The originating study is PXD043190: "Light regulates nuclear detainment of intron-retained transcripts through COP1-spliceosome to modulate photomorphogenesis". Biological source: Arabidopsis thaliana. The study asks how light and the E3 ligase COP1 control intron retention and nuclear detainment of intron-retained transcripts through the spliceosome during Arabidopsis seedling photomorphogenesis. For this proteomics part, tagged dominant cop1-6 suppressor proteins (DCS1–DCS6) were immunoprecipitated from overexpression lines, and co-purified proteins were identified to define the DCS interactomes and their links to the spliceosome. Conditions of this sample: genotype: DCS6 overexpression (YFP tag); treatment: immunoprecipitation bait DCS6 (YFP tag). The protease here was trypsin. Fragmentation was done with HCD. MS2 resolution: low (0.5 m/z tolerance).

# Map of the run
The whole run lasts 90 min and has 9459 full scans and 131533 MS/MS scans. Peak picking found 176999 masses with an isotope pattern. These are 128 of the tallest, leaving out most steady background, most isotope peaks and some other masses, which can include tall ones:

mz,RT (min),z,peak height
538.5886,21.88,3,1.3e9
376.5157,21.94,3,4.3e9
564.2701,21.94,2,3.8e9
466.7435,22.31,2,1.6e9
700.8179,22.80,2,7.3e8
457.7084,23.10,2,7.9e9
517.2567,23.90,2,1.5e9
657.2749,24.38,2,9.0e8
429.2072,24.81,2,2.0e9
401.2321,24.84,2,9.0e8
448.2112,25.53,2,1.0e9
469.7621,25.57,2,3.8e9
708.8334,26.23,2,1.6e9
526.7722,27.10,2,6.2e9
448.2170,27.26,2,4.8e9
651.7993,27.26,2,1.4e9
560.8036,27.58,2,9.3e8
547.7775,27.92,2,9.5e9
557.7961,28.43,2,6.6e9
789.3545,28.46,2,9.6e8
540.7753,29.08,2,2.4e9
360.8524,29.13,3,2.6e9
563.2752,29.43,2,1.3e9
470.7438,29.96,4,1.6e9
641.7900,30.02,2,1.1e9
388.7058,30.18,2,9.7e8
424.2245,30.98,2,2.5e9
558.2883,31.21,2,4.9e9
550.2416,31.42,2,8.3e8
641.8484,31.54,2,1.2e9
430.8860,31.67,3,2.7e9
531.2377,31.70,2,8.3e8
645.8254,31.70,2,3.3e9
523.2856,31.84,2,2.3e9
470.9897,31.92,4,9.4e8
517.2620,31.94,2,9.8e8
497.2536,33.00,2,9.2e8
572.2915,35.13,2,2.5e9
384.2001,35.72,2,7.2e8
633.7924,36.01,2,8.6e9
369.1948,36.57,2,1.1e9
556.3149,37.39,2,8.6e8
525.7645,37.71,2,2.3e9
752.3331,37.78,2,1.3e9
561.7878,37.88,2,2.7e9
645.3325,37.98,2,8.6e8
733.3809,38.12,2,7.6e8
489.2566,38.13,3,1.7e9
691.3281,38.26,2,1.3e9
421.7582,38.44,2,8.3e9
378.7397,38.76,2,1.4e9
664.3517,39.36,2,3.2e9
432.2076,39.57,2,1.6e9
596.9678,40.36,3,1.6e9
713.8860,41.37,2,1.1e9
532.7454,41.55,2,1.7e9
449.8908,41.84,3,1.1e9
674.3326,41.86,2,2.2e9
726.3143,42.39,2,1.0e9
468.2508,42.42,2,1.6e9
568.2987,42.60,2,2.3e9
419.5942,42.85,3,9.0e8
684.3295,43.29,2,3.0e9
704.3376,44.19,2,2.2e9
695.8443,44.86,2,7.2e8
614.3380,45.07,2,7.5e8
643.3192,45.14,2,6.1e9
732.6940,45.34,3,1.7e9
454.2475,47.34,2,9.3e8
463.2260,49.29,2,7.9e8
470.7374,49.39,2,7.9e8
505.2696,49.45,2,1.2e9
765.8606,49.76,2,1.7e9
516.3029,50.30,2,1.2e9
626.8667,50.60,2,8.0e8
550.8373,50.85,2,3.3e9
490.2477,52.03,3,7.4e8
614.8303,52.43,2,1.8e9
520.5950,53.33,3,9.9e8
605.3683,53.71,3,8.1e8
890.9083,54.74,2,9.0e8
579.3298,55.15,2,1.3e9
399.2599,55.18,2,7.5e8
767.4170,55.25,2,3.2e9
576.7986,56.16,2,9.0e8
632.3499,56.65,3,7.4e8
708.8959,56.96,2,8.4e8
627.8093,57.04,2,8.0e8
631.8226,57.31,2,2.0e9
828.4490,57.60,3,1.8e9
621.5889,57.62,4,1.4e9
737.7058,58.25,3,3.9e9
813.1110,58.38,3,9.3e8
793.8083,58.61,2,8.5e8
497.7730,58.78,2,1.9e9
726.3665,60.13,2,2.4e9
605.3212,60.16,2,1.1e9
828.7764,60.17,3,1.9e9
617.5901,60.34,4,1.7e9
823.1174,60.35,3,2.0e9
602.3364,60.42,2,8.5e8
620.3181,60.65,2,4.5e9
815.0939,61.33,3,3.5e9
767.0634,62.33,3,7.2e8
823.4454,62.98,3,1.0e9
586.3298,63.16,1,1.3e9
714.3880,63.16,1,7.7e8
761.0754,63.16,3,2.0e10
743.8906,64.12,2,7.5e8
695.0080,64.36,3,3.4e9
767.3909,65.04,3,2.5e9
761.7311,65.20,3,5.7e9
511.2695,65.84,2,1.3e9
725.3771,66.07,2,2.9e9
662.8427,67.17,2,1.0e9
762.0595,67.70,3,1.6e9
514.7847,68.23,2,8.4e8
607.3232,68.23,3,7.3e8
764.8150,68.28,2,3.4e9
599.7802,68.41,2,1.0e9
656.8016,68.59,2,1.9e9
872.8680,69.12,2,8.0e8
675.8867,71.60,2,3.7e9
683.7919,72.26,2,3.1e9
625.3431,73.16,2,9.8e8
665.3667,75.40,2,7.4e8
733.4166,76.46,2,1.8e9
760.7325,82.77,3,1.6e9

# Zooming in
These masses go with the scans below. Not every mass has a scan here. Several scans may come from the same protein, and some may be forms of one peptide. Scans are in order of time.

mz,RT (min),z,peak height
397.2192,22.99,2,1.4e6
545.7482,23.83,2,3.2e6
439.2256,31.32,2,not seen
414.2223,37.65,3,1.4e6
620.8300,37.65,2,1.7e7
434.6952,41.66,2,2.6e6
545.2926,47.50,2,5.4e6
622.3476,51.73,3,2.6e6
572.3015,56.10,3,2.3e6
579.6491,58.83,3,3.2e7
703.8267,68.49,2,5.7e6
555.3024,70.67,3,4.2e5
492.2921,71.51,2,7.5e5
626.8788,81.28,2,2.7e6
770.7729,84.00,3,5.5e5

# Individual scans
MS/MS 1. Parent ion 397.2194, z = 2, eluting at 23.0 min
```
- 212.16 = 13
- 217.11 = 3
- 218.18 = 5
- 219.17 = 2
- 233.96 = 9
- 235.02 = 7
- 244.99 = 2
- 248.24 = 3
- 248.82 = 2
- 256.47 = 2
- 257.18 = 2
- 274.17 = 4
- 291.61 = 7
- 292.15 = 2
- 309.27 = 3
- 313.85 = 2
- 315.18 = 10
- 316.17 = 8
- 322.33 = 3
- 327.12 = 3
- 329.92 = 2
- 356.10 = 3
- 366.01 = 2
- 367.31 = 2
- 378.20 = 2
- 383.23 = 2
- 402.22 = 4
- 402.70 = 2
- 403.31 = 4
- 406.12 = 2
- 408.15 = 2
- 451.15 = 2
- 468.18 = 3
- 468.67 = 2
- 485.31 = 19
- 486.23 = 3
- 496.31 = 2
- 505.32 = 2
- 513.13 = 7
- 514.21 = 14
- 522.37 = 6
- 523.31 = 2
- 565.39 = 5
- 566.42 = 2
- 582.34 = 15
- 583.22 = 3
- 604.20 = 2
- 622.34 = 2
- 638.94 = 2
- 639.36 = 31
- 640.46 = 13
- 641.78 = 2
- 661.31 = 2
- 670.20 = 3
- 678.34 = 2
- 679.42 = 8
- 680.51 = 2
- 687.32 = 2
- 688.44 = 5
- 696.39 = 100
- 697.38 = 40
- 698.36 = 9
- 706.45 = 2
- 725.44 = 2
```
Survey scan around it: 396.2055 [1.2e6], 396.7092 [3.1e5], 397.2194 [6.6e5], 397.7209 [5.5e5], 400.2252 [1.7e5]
Interpreted peaks: 274.17 y2 +VR, 485.31 y4 +PN, 582.34 y5 +P, 639.36 y6 +G, 696.39 y7 +G, 212.16 b3 +PGG, 309.27 b4 +P, 406.12 b5 +P, 565.39 y5-NH3, 622.34 y6-NH3, 678.34 y7-H2O, 679.42 y7-NH3, 378.20 a5, 486.23 y4 isotope, 566.42 y5-NH3 isotope, 583.22 y5 isotope, 640.46 y6 isotope, 680.51 y7-NH3 isotope, 697.38 y7 isotope
Interpretation: PGGPPNVR (0.99)

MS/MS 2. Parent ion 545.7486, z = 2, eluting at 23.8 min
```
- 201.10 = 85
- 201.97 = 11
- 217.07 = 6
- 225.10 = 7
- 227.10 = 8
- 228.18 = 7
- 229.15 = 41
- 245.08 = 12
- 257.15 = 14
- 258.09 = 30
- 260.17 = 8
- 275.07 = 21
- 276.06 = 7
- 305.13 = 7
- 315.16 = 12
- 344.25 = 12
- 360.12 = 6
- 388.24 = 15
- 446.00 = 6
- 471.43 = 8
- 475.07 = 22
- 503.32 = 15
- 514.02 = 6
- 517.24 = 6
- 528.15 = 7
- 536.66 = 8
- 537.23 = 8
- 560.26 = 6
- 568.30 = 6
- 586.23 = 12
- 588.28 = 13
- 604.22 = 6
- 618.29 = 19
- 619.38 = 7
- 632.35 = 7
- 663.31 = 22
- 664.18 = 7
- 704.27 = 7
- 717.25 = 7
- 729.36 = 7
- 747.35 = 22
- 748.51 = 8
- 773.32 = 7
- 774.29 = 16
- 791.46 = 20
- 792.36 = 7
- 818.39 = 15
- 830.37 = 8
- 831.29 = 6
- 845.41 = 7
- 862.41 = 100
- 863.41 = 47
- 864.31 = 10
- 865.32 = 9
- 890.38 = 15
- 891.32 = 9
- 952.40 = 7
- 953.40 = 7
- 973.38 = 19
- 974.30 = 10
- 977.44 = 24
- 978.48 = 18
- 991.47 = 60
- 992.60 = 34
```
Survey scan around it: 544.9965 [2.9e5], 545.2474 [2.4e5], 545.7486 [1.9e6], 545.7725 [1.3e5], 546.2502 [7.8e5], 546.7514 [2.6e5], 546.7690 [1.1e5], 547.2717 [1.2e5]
Interpreted peaks: 275.07 y2 +QK, 388.24 y3 +I, 503.32 y4 +D, 618.29 y5 +D, 747.35 y6 +E, 862.41 y7 +D, 991.47 y8 +E, 229.15 b2 +VE, 344.25 b3 +D, 588.28 b5 +ED, 257.15 y2-H2O, 258.09 y2-NH3, 729.36 y6-H2O, 845.41 y7-NH3, 201.10 a2, 560.26 a5, 536.66 precursor-H2O^2, 619.38 y5 isotope, 748.51 y6 isotope, 863.41 y7 isotope, 992.60 y8 isotope
Interpretation: VEDEDDIQK (0.99)

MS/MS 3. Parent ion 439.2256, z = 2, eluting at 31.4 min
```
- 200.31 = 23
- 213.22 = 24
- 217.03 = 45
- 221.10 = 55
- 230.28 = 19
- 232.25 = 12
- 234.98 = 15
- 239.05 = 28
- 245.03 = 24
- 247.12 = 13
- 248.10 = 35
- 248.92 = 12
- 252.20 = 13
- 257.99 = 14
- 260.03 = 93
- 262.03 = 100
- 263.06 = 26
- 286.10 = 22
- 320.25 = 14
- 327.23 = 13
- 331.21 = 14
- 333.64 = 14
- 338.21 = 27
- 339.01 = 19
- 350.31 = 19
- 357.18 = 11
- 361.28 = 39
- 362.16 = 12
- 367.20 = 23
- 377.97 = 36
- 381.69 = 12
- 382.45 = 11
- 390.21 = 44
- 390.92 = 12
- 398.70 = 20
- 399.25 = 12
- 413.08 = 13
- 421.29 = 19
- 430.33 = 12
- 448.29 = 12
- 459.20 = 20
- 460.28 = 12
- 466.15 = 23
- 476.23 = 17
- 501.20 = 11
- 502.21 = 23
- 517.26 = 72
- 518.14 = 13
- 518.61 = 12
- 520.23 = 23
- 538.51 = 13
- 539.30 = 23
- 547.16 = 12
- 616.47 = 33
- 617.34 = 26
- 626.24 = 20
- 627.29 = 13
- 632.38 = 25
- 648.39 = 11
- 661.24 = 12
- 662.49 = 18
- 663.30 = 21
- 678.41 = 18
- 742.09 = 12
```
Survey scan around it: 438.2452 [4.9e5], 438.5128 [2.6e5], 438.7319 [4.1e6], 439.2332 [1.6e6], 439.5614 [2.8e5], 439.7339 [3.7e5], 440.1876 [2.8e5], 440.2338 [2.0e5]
Interpreted peaks: 260.03 y2 +KL, 331.21 y3 +A, 517.26 y5 +DA, 616.47 y6 +V, 262.03 b2 +NM[Oxidation], 361.28 b3 +V, 476.23 b4 +D, 547.16 b5 +A, 245.03 b2-NH3, 430.33 precursor-H2O^2, 362.16 b3 isotope, 518.14 y5 isotope
Interpretation: NM[Oxidation]VDAAKL (0.99)

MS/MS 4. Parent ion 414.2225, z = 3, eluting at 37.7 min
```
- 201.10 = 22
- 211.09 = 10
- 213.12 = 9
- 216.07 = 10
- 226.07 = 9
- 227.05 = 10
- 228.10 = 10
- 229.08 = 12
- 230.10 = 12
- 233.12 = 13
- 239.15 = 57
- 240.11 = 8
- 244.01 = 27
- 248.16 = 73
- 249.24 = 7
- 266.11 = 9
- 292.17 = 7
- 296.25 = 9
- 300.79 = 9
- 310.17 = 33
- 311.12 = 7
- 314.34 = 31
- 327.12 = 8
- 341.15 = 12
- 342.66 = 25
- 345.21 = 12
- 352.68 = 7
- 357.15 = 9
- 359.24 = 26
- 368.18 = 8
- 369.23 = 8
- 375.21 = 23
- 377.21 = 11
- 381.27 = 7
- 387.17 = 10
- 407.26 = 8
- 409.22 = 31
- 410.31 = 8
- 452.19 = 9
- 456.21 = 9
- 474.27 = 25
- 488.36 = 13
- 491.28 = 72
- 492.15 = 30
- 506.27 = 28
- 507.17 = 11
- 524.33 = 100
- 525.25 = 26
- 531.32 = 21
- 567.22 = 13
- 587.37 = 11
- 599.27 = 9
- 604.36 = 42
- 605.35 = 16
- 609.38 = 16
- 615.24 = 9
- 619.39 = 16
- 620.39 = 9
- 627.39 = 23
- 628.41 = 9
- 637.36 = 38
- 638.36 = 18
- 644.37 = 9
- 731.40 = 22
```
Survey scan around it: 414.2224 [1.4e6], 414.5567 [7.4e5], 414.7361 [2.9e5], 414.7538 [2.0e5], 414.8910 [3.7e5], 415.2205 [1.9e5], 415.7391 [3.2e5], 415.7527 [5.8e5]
Interpreted peaks: 248.16 y2 +TK, 377.21 y3 +E, 491.28 y4 +N, 604.36 y5 +I, 239.15 b2 +HT, 310.17 b3 +A, 409.22 b4 +V, 524.33 b5 +D, 637.36 b6 +L, 474.27 y4-NH3, 292.17 b3-H2O, 506.27 b5-H2O, 619.39 b6-H2O, 381.27 a4, 359.24 y6^2 or y3-H2O, 410.31 b4 isotope, 492.15 y4 isotope, 507.17 b5-H2O isotope, 525.25 b5 isotope, 605.35 y5 isotope, 638.36 b6 isotope
Interpretation: HTAVDLINETK (0.99)

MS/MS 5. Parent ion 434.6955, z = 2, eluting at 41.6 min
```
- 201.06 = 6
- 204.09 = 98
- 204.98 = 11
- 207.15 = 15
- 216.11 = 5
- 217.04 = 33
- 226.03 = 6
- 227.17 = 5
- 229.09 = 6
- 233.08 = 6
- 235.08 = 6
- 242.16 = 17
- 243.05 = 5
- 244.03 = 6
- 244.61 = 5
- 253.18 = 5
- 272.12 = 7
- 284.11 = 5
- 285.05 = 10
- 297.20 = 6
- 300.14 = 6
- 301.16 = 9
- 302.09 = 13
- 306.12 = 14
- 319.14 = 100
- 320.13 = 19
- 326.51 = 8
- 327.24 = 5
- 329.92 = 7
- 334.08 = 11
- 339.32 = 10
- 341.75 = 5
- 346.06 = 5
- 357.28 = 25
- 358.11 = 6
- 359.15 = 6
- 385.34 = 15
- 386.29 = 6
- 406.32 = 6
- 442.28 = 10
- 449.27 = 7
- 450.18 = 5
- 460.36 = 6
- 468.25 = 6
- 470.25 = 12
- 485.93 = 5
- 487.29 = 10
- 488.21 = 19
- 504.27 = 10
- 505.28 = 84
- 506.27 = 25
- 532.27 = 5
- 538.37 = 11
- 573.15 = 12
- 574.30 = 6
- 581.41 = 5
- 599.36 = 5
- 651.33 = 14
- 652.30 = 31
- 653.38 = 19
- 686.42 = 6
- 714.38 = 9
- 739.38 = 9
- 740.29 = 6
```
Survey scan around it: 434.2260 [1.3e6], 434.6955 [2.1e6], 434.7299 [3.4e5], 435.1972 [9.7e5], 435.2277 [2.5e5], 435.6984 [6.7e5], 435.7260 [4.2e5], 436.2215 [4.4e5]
Interpreted peaks: 204.09 y2 +GK, 319.14 y3 +D, 505.28 y4 +W, 652.30 y5 +F, 739.38 y6 +S, 217.04 b2 +ES, 301.16 y3-H2O, 302.09 y3-NH3, 488.21 y4-NH3, 346.06 b3-H2O, 532.27 b4-H2O, 506.27 y4 isotope
Interpretation: ESFWDGK (0.99)

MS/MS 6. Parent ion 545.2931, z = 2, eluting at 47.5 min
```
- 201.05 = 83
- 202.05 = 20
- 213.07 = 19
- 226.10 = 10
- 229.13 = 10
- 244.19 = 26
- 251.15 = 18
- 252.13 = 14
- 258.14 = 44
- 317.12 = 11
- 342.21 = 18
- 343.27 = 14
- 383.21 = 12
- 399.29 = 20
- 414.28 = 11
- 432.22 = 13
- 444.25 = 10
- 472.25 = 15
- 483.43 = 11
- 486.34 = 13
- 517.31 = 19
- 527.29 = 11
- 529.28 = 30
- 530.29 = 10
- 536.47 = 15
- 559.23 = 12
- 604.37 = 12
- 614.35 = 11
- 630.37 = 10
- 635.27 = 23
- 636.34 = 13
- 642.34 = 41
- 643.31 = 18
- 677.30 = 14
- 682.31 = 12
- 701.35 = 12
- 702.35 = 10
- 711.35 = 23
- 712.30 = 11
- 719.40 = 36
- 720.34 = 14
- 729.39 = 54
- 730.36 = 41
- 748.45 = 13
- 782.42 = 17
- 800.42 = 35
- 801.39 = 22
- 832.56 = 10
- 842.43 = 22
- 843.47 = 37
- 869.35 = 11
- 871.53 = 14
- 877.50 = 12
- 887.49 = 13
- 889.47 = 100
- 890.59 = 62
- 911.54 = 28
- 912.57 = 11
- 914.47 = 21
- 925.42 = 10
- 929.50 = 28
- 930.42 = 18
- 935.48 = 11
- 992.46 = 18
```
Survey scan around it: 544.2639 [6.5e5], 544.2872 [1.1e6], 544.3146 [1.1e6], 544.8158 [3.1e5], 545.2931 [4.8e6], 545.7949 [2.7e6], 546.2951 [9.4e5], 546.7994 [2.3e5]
Interpreted peaks: 604.37 y6, 719.40 y7 +D, 832.56 y8 +L, 889.47 y9 +G, 201.05 b2 +SL, 258.14 b3 +G, 486.34 b5 +LD, 614.35 b6 +K, 729.39 b7 +D, 842.43 b8 +L, 929.50 b9 +S, 711.35 b7-H2O, 911.54 b9-H2O, 701.35 y7-H2O or a7, 536.47 precursor-H2O^2, 712.30 b7-H2O isotope, 720.34 y7 isotope, 890.59 y9 isotope, 912.57 b9-H2O isotope, 930.42 b9 isotope
Interpretation: SLGLDKDLSAA (0.99)

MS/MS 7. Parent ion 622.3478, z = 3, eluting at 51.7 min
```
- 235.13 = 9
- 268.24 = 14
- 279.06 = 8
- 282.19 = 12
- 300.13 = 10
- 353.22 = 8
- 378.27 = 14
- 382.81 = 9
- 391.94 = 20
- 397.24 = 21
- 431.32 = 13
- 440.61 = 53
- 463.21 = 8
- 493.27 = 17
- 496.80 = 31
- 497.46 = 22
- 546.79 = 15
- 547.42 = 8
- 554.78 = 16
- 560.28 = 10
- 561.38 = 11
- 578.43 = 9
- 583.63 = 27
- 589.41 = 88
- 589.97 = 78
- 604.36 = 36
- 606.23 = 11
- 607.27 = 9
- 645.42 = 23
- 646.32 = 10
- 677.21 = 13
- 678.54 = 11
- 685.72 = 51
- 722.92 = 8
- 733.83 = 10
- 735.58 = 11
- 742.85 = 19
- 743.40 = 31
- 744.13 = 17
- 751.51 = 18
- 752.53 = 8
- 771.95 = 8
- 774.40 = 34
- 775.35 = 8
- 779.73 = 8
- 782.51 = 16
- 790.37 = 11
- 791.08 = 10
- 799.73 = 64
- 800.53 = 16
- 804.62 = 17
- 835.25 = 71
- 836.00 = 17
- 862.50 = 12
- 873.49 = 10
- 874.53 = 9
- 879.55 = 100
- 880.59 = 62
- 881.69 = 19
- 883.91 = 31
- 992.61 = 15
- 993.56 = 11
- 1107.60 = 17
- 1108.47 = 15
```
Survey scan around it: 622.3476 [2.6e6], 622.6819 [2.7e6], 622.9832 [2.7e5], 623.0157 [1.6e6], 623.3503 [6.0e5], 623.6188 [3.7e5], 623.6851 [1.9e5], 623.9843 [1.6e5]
Interpreted peaks: 645.42 y5, 782.51 y6 +H, 391.94 y6^2, 879.55 y7 +P, 440.61 y7^2, 992.61 y8 +I, 496.80 y8^2, 1107.60 y9 +D, 554.78 y9^2, 685.72 y11^2 +YV, 742.85 y12^2 +D, 799.73 y13^2 +L, 835.25 y14^2 +A, 883.91 y15^2 +P, 589.41 y15^3, 268.24 b3 +VPA, 873.49 b8, 862.50 y7-NH3, 646.32 y5 isotope, 880.59 y7 isotope, 993.56 y8 isotope, 1108.47 y9 isotope
Interpretation: VPALDYVDIPHTQIRK (0.99)

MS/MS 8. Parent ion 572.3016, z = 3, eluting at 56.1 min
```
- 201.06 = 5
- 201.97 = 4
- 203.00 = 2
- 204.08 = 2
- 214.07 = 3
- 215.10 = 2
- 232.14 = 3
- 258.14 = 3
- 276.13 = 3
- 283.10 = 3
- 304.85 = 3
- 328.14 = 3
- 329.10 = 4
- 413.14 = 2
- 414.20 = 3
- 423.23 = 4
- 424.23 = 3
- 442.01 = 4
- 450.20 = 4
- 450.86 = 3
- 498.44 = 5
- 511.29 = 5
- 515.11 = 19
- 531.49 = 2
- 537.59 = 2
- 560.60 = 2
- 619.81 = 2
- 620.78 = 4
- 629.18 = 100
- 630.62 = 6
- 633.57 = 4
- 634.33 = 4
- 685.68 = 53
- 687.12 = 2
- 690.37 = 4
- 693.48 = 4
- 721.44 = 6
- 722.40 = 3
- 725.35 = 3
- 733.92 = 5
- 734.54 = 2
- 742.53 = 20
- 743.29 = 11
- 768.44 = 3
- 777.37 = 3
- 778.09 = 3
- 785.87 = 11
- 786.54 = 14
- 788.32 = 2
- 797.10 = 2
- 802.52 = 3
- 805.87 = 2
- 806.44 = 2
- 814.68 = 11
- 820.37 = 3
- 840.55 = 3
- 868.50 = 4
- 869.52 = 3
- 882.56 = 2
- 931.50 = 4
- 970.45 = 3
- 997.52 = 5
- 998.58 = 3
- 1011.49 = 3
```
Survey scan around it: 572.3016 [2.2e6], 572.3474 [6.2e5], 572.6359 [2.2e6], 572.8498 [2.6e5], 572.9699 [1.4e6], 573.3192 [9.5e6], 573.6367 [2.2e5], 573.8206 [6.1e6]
Interpreted peaks: 498.44 y4, 515.11 y8^2, 629.18 y10^2 +DI, 685.68 y11^2 +L, 742.53 y12^2 +N, 785.87 y13^2 +S, 814.68 y14^2 +G, 232.14 b3 +SGS, 214.07 b3-H2O, 204.08 a3
Interpretation: SGSNLDIENMRPLIR (0.99)

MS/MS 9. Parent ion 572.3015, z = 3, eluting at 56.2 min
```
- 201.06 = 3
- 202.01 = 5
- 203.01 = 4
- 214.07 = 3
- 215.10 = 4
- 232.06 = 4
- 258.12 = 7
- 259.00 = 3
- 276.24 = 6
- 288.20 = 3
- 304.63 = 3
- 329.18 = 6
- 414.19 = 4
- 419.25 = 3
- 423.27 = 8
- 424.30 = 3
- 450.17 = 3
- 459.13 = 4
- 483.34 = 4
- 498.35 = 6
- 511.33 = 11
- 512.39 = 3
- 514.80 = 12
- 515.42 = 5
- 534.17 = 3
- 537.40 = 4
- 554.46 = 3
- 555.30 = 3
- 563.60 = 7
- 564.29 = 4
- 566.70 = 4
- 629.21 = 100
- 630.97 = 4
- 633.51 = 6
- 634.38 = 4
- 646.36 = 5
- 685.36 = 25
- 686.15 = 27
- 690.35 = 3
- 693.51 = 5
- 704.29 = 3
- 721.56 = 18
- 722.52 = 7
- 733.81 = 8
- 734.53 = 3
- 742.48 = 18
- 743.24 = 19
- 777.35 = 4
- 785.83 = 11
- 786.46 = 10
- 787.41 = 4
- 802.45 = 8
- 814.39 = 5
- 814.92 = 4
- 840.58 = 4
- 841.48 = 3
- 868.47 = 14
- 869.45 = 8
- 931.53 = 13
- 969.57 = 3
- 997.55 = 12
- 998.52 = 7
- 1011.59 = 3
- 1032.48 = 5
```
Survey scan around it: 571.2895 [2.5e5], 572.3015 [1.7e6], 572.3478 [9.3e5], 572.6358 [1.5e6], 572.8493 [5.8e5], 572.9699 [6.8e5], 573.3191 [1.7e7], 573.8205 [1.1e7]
The same precursor as scan 8 and at about the same time. Recurring here: scan 8's b3, y4, y8^2, y10^2, y11^2, y12^2, y13^2 and y14^2.
Interpreted peaks: 288.20 y2 +IR, 498.35 y4 +PL, 514.80 y8^2, 629.21 y10^2 +DI, 685.36 y11^2 +L, 742.48 y12^2 +N, 785.83 y13^2 +S, 814.39 y14^2 +G, 232.06 b3 +SGS, 459.13 b5 +NL, 214.07 b3-H2O
Interpretation: SGSNLDIENMRPLIR (0.99)

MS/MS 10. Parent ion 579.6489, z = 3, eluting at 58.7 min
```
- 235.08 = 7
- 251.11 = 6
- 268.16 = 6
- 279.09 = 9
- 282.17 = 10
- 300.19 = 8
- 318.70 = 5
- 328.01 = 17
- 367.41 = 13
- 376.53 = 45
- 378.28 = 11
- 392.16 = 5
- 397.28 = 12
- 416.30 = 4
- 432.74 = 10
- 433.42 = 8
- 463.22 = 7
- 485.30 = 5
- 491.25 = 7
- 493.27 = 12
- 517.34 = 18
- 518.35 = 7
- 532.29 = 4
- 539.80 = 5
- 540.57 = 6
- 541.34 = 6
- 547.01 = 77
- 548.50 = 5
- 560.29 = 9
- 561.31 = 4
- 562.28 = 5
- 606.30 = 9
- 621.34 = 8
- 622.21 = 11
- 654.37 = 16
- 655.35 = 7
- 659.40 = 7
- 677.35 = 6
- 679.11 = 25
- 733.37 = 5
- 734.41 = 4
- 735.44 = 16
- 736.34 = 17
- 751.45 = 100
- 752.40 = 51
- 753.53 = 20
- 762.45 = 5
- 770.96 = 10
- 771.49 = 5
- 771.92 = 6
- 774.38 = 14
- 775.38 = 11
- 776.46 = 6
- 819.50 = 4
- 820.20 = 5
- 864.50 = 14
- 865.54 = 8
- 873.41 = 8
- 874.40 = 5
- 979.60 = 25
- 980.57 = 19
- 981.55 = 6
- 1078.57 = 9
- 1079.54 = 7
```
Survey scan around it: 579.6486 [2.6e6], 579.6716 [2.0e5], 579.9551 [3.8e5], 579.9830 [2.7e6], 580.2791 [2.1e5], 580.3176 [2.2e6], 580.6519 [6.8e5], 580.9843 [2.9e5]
Relative to scan 7, this peptide measures about 128.10 Da lighter. The peaks in common include that scan's b3 and b8. Shifted by that mass, divided by the ion's charge: that scan's y5 to 517.34 (y4 here), y6 to 654.37 (y5 here), y7 to 751.45 (y6 here), y7^2 to 376.53 (y6^2 here), y8 to 864.50 (y7 here).
Interpreted peaks: 416.30 y3 +QIR, 517.34 y4 +T, 654.37 y5 +H, 751.45 y6 +P, 376.53 y6^2, 864.50 y7 +I, 432.74 y7^2, 979.60 y8 +D, 1078.57 y9 +V, 539.80 y9^2, 621.34 y10^2 +Y, 679.11 y11^2 +D, 735.44 y12^2 +L, 770.96 y13^2 +A, 819.50 y14^2 +P, 547.01 y14^3, 268.16 b3 +VPA, 659.40 b6 +LDY, 873.41 b8 +VD, 733.37 y6-H2O, 518.35 y4 isotope, 655.35 y5 isotope, 752.40 y6 isotope, 865.54 y7 isotope, 874.40 b8 isotope, 980.57 y8 isotope, 1079.54 y9 isotope
Interpretation: VPALDYVDIPHTQIR (0.99)

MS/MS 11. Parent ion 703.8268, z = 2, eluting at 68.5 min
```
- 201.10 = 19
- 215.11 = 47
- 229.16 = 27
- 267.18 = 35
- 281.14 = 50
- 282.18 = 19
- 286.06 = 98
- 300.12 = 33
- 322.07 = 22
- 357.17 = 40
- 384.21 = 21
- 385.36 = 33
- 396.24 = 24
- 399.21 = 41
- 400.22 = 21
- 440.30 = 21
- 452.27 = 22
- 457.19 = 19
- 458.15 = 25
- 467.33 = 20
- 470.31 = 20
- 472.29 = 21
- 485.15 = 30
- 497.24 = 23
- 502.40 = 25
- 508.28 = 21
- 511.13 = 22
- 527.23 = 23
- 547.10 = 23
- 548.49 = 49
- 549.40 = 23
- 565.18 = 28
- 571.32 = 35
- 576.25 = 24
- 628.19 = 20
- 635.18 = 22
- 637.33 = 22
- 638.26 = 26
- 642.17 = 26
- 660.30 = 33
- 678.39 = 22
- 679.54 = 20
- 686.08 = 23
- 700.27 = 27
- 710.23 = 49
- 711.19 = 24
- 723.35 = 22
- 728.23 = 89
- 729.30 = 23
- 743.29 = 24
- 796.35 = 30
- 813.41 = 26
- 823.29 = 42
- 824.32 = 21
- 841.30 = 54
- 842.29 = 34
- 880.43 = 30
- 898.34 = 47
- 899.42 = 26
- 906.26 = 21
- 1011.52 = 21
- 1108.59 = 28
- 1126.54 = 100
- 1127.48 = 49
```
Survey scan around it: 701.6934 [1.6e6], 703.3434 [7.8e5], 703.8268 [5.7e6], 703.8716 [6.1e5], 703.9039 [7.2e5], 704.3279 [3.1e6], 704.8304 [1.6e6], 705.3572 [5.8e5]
Interpreted peaks: 281.14 y2 +VY, 396.24 y3 +D, 384.21 b3 +YGY, 485.15 b4 +T, 728.23 b7 +GGE, 841.30 b8 +I, 898.34 b9 +G, 1011.52 b10 +L, 1126.54 b11 +D, 710.23 b7-H2O, 823.29 b8-H2O, 880.43 b9-H2O, 457.19 a4, 700.27 a7, 711.19 b7-H2O isotope, 729.30 b7 isotope, 824.32 b8-H2O isotope, 842.29 b8 isotope, 899.42 b9 isotope, 1127.48 b11 isotope
Interpretation: YGYTGGEIGLDVY (0.99)

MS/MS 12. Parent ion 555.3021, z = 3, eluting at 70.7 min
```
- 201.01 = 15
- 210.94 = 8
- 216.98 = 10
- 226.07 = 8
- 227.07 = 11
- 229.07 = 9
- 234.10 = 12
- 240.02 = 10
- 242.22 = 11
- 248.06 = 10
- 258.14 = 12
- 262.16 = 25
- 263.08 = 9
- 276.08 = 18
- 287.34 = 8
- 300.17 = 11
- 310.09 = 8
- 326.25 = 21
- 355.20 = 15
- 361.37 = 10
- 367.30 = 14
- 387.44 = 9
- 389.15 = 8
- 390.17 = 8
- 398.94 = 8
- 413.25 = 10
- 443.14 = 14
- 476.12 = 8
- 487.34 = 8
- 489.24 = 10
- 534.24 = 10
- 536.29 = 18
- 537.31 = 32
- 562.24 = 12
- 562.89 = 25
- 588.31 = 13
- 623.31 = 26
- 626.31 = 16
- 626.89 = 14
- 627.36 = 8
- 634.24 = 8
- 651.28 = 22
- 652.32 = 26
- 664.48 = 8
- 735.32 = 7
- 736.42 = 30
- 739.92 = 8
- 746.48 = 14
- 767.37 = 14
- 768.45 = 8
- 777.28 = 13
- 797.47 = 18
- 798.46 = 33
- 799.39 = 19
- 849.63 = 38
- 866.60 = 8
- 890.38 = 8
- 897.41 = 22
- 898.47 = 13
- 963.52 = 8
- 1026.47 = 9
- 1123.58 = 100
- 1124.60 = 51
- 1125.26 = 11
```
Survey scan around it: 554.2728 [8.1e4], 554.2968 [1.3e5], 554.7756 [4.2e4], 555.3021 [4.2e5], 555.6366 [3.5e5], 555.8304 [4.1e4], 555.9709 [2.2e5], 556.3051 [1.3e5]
Interpreted peaks: 276.08 y2 +EK, 389.15 y3 +I, 536.29 y4 +F, 651.28 y5 +D, 326.25 y5^2, 798.46 y6 +F, 897.41 y7 +V, 1026.47 y8 +E, 1123.58 y9 +P, 562.24 y9^2, 626.31 y10^2 +K, 739.92 y12^2 +LL, 300.17 b3 +ADL, 413.25 b4 +L, 767.37 b7 +KPE, 866.60 b8 +V, 258.14 y2-H2O, 634.24 y5-NH3, 768.45 b7 isotope, 799.39 y6 isotope, 898.47 y7 isotope, 1124.60 y9 isotope
Interpretation: ADLLKPEVFDFIEK (0.99)

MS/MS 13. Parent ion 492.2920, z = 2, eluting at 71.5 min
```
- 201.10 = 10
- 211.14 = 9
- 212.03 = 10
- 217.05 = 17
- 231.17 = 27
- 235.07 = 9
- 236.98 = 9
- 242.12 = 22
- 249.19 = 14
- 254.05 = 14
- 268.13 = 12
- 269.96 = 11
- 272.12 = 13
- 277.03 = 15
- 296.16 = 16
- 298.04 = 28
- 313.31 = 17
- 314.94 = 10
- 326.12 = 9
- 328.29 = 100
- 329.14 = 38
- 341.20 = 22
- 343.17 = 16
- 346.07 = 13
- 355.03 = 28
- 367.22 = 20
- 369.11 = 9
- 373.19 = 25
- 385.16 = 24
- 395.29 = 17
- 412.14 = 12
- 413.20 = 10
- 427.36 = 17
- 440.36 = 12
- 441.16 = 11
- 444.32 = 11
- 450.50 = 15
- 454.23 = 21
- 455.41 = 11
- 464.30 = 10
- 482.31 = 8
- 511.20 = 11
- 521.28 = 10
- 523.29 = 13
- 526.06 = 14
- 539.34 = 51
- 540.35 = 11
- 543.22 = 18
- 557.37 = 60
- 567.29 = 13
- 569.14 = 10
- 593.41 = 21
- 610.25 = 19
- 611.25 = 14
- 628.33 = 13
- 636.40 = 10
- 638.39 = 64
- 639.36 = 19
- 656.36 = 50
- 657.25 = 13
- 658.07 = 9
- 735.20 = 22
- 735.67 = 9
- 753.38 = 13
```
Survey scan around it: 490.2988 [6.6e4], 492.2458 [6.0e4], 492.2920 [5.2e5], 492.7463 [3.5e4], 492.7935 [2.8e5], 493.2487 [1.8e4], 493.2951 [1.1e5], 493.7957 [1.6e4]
Interpreted peaks: 231.17 y2 +VL, 328.29 y3 +P, 427.36 y4 +V, 242.12 b3 +ALG, 341.20 b4 +V, 557.37 b6 +DT, 656.36 b7 +V, 753.38 b8 +P, 539.34 b6-H2O, 638.39 b7-H2O, 540.35 b6-H2O isotope, 639.36 b7-H2O isotope, 657.25 b7 isotope
Interpretation: ALGVDTVPVL (0.99)

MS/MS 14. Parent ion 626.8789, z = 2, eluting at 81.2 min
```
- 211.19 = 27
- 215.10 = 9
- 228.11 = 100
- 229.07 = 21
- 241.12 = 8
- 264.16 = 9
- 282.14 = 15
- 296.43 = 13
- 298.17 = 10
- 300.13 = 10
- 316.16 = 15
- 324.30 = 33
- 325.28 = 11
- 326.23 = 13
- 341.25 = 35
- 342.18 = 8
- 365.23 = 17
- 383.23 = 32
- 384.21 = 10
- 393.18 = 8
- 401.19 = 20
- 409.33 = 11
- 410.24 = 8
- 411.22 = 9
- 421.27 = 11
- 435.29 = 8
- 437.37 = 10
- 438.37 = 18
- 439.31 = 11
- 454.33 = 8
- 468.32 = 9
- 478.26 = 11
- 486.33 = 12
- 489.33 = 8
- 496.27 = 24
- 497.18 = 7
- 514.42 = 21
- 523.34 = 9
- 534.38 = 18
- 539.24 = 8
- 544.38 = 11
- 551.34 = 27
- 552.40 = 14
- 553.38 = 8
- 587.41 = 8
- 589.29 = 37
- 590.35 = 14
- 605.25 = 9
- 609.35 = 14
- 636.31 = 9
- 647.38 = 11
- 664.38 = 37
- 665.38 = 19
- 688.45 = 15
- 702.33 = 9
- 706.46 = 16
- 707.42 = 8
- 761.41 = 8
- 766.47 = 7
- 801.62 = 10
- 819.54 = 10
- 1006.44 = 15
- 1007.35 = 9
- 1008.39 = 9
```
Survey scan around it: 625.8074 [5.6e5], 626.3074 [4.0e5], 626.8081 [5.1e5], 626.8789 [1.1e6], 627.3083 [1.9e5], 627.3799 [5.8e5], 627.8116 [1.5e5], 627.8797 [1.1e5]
Interpreted peaks: 589.29 y6, 702.33 y7 +L, 228.11 b2 +LN, 341.25 b3 +L, 438.37 b4 +P, 551.34 b5 +I, 664.38 b6 +L, 761.41 b7 +P, 324.30 b3-NH3, 421.27 b4-NH3, 534.38 b5-NH3, 647.38 b6-NH3, 523.34 a5, 590.35 y6 isotope, 665.38 b6 isotope
Interpretation: LNLPILPTTTIG (0.99)

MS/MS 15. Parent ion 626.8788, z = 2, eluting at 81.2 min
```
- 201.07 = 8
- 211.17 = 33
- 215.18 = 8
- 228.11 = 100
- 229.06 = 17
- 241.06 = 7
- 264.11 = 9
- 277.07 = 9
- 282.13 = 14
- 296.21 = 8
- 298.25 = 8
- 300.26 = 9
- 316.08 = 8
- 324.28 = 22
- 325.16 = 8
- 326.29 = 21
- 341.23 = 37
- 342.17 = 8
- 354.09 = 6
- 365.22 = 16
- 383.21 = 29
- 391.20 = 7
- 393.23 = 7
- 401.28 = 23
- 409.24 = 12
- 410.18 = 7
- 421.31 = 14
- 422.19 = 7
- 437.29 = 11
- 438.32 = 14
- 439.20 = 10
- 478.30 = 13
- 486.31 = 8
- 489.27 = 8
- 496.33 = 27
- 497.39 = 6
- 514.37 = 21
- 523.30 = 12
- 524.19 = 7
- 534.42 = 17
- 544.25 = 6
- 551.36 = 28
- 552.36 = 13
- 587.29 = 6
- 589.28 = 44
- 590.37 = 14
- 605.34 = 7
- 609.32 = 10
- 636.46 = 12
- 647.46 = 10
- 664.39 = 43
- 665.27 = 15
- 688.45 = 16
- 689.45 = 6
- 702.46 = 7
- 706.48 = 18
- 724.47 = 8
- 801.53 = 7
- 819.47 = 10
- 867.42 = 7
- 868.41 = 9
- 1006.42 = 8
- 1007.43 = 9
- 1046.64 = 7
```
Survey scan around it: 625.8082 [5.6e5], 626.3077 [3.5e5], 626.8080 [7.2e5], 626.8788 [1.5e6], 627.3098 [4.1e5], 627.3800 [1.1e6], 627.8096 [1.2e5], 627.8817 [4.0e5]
The same precursor as scan 14 and at about the same time. Recurring here: scan 14's b2, b3, b4, b5, b6, y6 and y7.
Interpreted peaks: 391.20 y4, 589.28 y6 +PT, 702.46 y7 +L, 228.11 b2 +LN, 341.23 b3 +L, 438.32 b4 +P, 551.36 b5 +I, 664.39 b6 +L, 211.17 b2-NH3, 421.31 b4-NH3, 647.46 b6-NH3, 1046.64 b10-H2O, 523.30 a5, 636.46 a6, 552.36 b5 isotope, 590.37 y6 isotope, 665.27 b6 isotope
Interpretation: LNLPILPTTTIG (0.99)

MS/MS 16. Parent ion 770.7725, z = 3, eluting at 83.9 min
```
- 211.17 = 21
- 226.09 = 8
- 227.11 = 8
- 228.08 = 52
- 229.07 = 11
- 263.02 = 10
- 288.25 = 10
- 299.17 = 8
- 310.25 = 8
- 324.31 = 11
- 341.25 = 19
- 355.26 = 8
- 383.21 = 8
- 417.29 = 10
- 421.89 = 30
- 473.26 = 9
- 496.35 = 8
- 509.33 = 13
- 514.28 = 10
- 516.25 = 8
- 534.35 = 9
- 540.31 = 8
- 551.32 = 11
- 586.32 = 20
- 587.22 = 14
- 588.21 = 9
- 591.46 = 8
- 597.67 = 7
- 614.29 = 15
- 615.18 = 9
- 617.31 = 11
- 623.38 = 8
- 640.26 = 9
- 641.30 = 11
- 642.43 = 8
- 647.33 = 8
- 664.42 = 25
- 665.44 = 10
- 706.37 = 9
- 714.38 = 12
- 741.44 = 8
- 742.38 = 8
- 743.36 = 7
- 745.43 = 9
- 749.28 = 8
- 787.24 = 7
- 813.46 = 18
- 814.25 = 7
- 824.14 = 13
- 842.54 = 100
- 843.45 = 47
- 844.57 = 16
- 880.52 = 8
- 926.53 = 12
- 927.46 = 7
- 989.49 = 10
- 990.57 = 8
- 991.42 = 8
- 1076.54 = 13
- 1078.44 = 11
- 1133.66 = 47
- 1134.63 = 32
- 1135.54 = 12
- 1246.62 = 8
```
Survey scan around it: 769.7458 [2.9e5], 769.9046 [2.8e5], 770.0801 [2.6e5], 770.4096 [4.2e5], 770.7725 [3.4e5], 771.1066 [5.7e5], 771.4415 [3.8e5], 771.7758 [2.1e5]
Against scan 14, the neutral mass is about 1057.55 Da heavier. Shared peaks include that scan's b2, b3, b5 and b6.
Interpreted peaks: 288.25 y2 +LR, 417.29 y3 +E, 516.25 y4 +V, 617.31 y5 +T, 745.43 y6 +Q, 842.54 y7 +P, 421.89 y7^2, 989.49 y8 +F, 1076.54 y9 +S, 1133.66 y10 +G, 1246.62 y11 +I, 824.14 y15^2, 880.52 y16^2 +L, 228.08 b2 +LN, 341.25 b3 +L, 551.32 b5 +PI, 664.42 b6 +L, 534.35 b5-NH3, 647.33 b6-NH3, 665.44 b6 isotope, 843.45 y7 isotope, 1134.63 y10 isotope
Interpretation: LNLPILPTTTIGSFPQTVELR (0.99)

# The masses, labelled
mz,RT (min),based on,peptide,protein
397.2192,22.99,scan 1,PGGPPNVR,SCL5
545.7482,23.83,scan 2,VEDEDDIQK,At3g13930
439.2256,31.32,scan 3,NM[Oxidation]VDAAKL,MS1
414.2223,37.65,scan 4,HTAVDLINETK,MS1 (or a close relative)
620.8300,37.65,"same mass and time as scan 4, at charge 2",HTAVDLINETK,MS1 (or a close relative)
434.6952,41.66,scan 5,ESFWDGK,MS1 (or a close relative)
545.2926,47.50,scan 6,SLGLDKDLSAA,PRXIIF
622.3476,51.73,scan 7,VPALDYVDIPHTQIRK,At3g13930
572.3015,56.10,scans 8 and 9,SGSNLDIENMRPLIR,SAC5
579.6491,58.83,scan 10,VPALDYVDIPHTQIR,At3g13930
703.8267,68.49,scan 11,YGYTGGEIGLDVY,MS1
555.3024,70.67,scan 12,ADLLKPEVFDFIEK,VPS41
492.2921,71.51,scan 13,ALGVDTVPVL,MS1
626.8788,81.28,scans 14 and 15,LNLPILPTTTIG,MS1 (or a close relative)
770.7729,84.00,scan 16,LNLPILPTTTIGSFPQTVELR,MS1 (or a close relative)

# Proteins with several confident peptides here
- Scans 2, 7 and 10: 3 peptides of Dihydrolipoyllysine-residue acetyltransferase component 2 of pyruvate dehydrogenase complex, mitochondrial (At3g13930, Q8RWN9). These scans cover residues 187-195 and 304-319 of its 539 residues.
- Scans 3, 4, 5, 11, 13, 14, 15 and 16: 7 peptides of 5-methyltetrahydropteroyltriglutamate--homocysteine methyltransferase 1 (MS1, O50008). These scans cover residues 22-28, 82-94, 146-155, 332-342, 427-447 and 749-756 of its 765 residues. 4 of the peptides could also come from a close relative.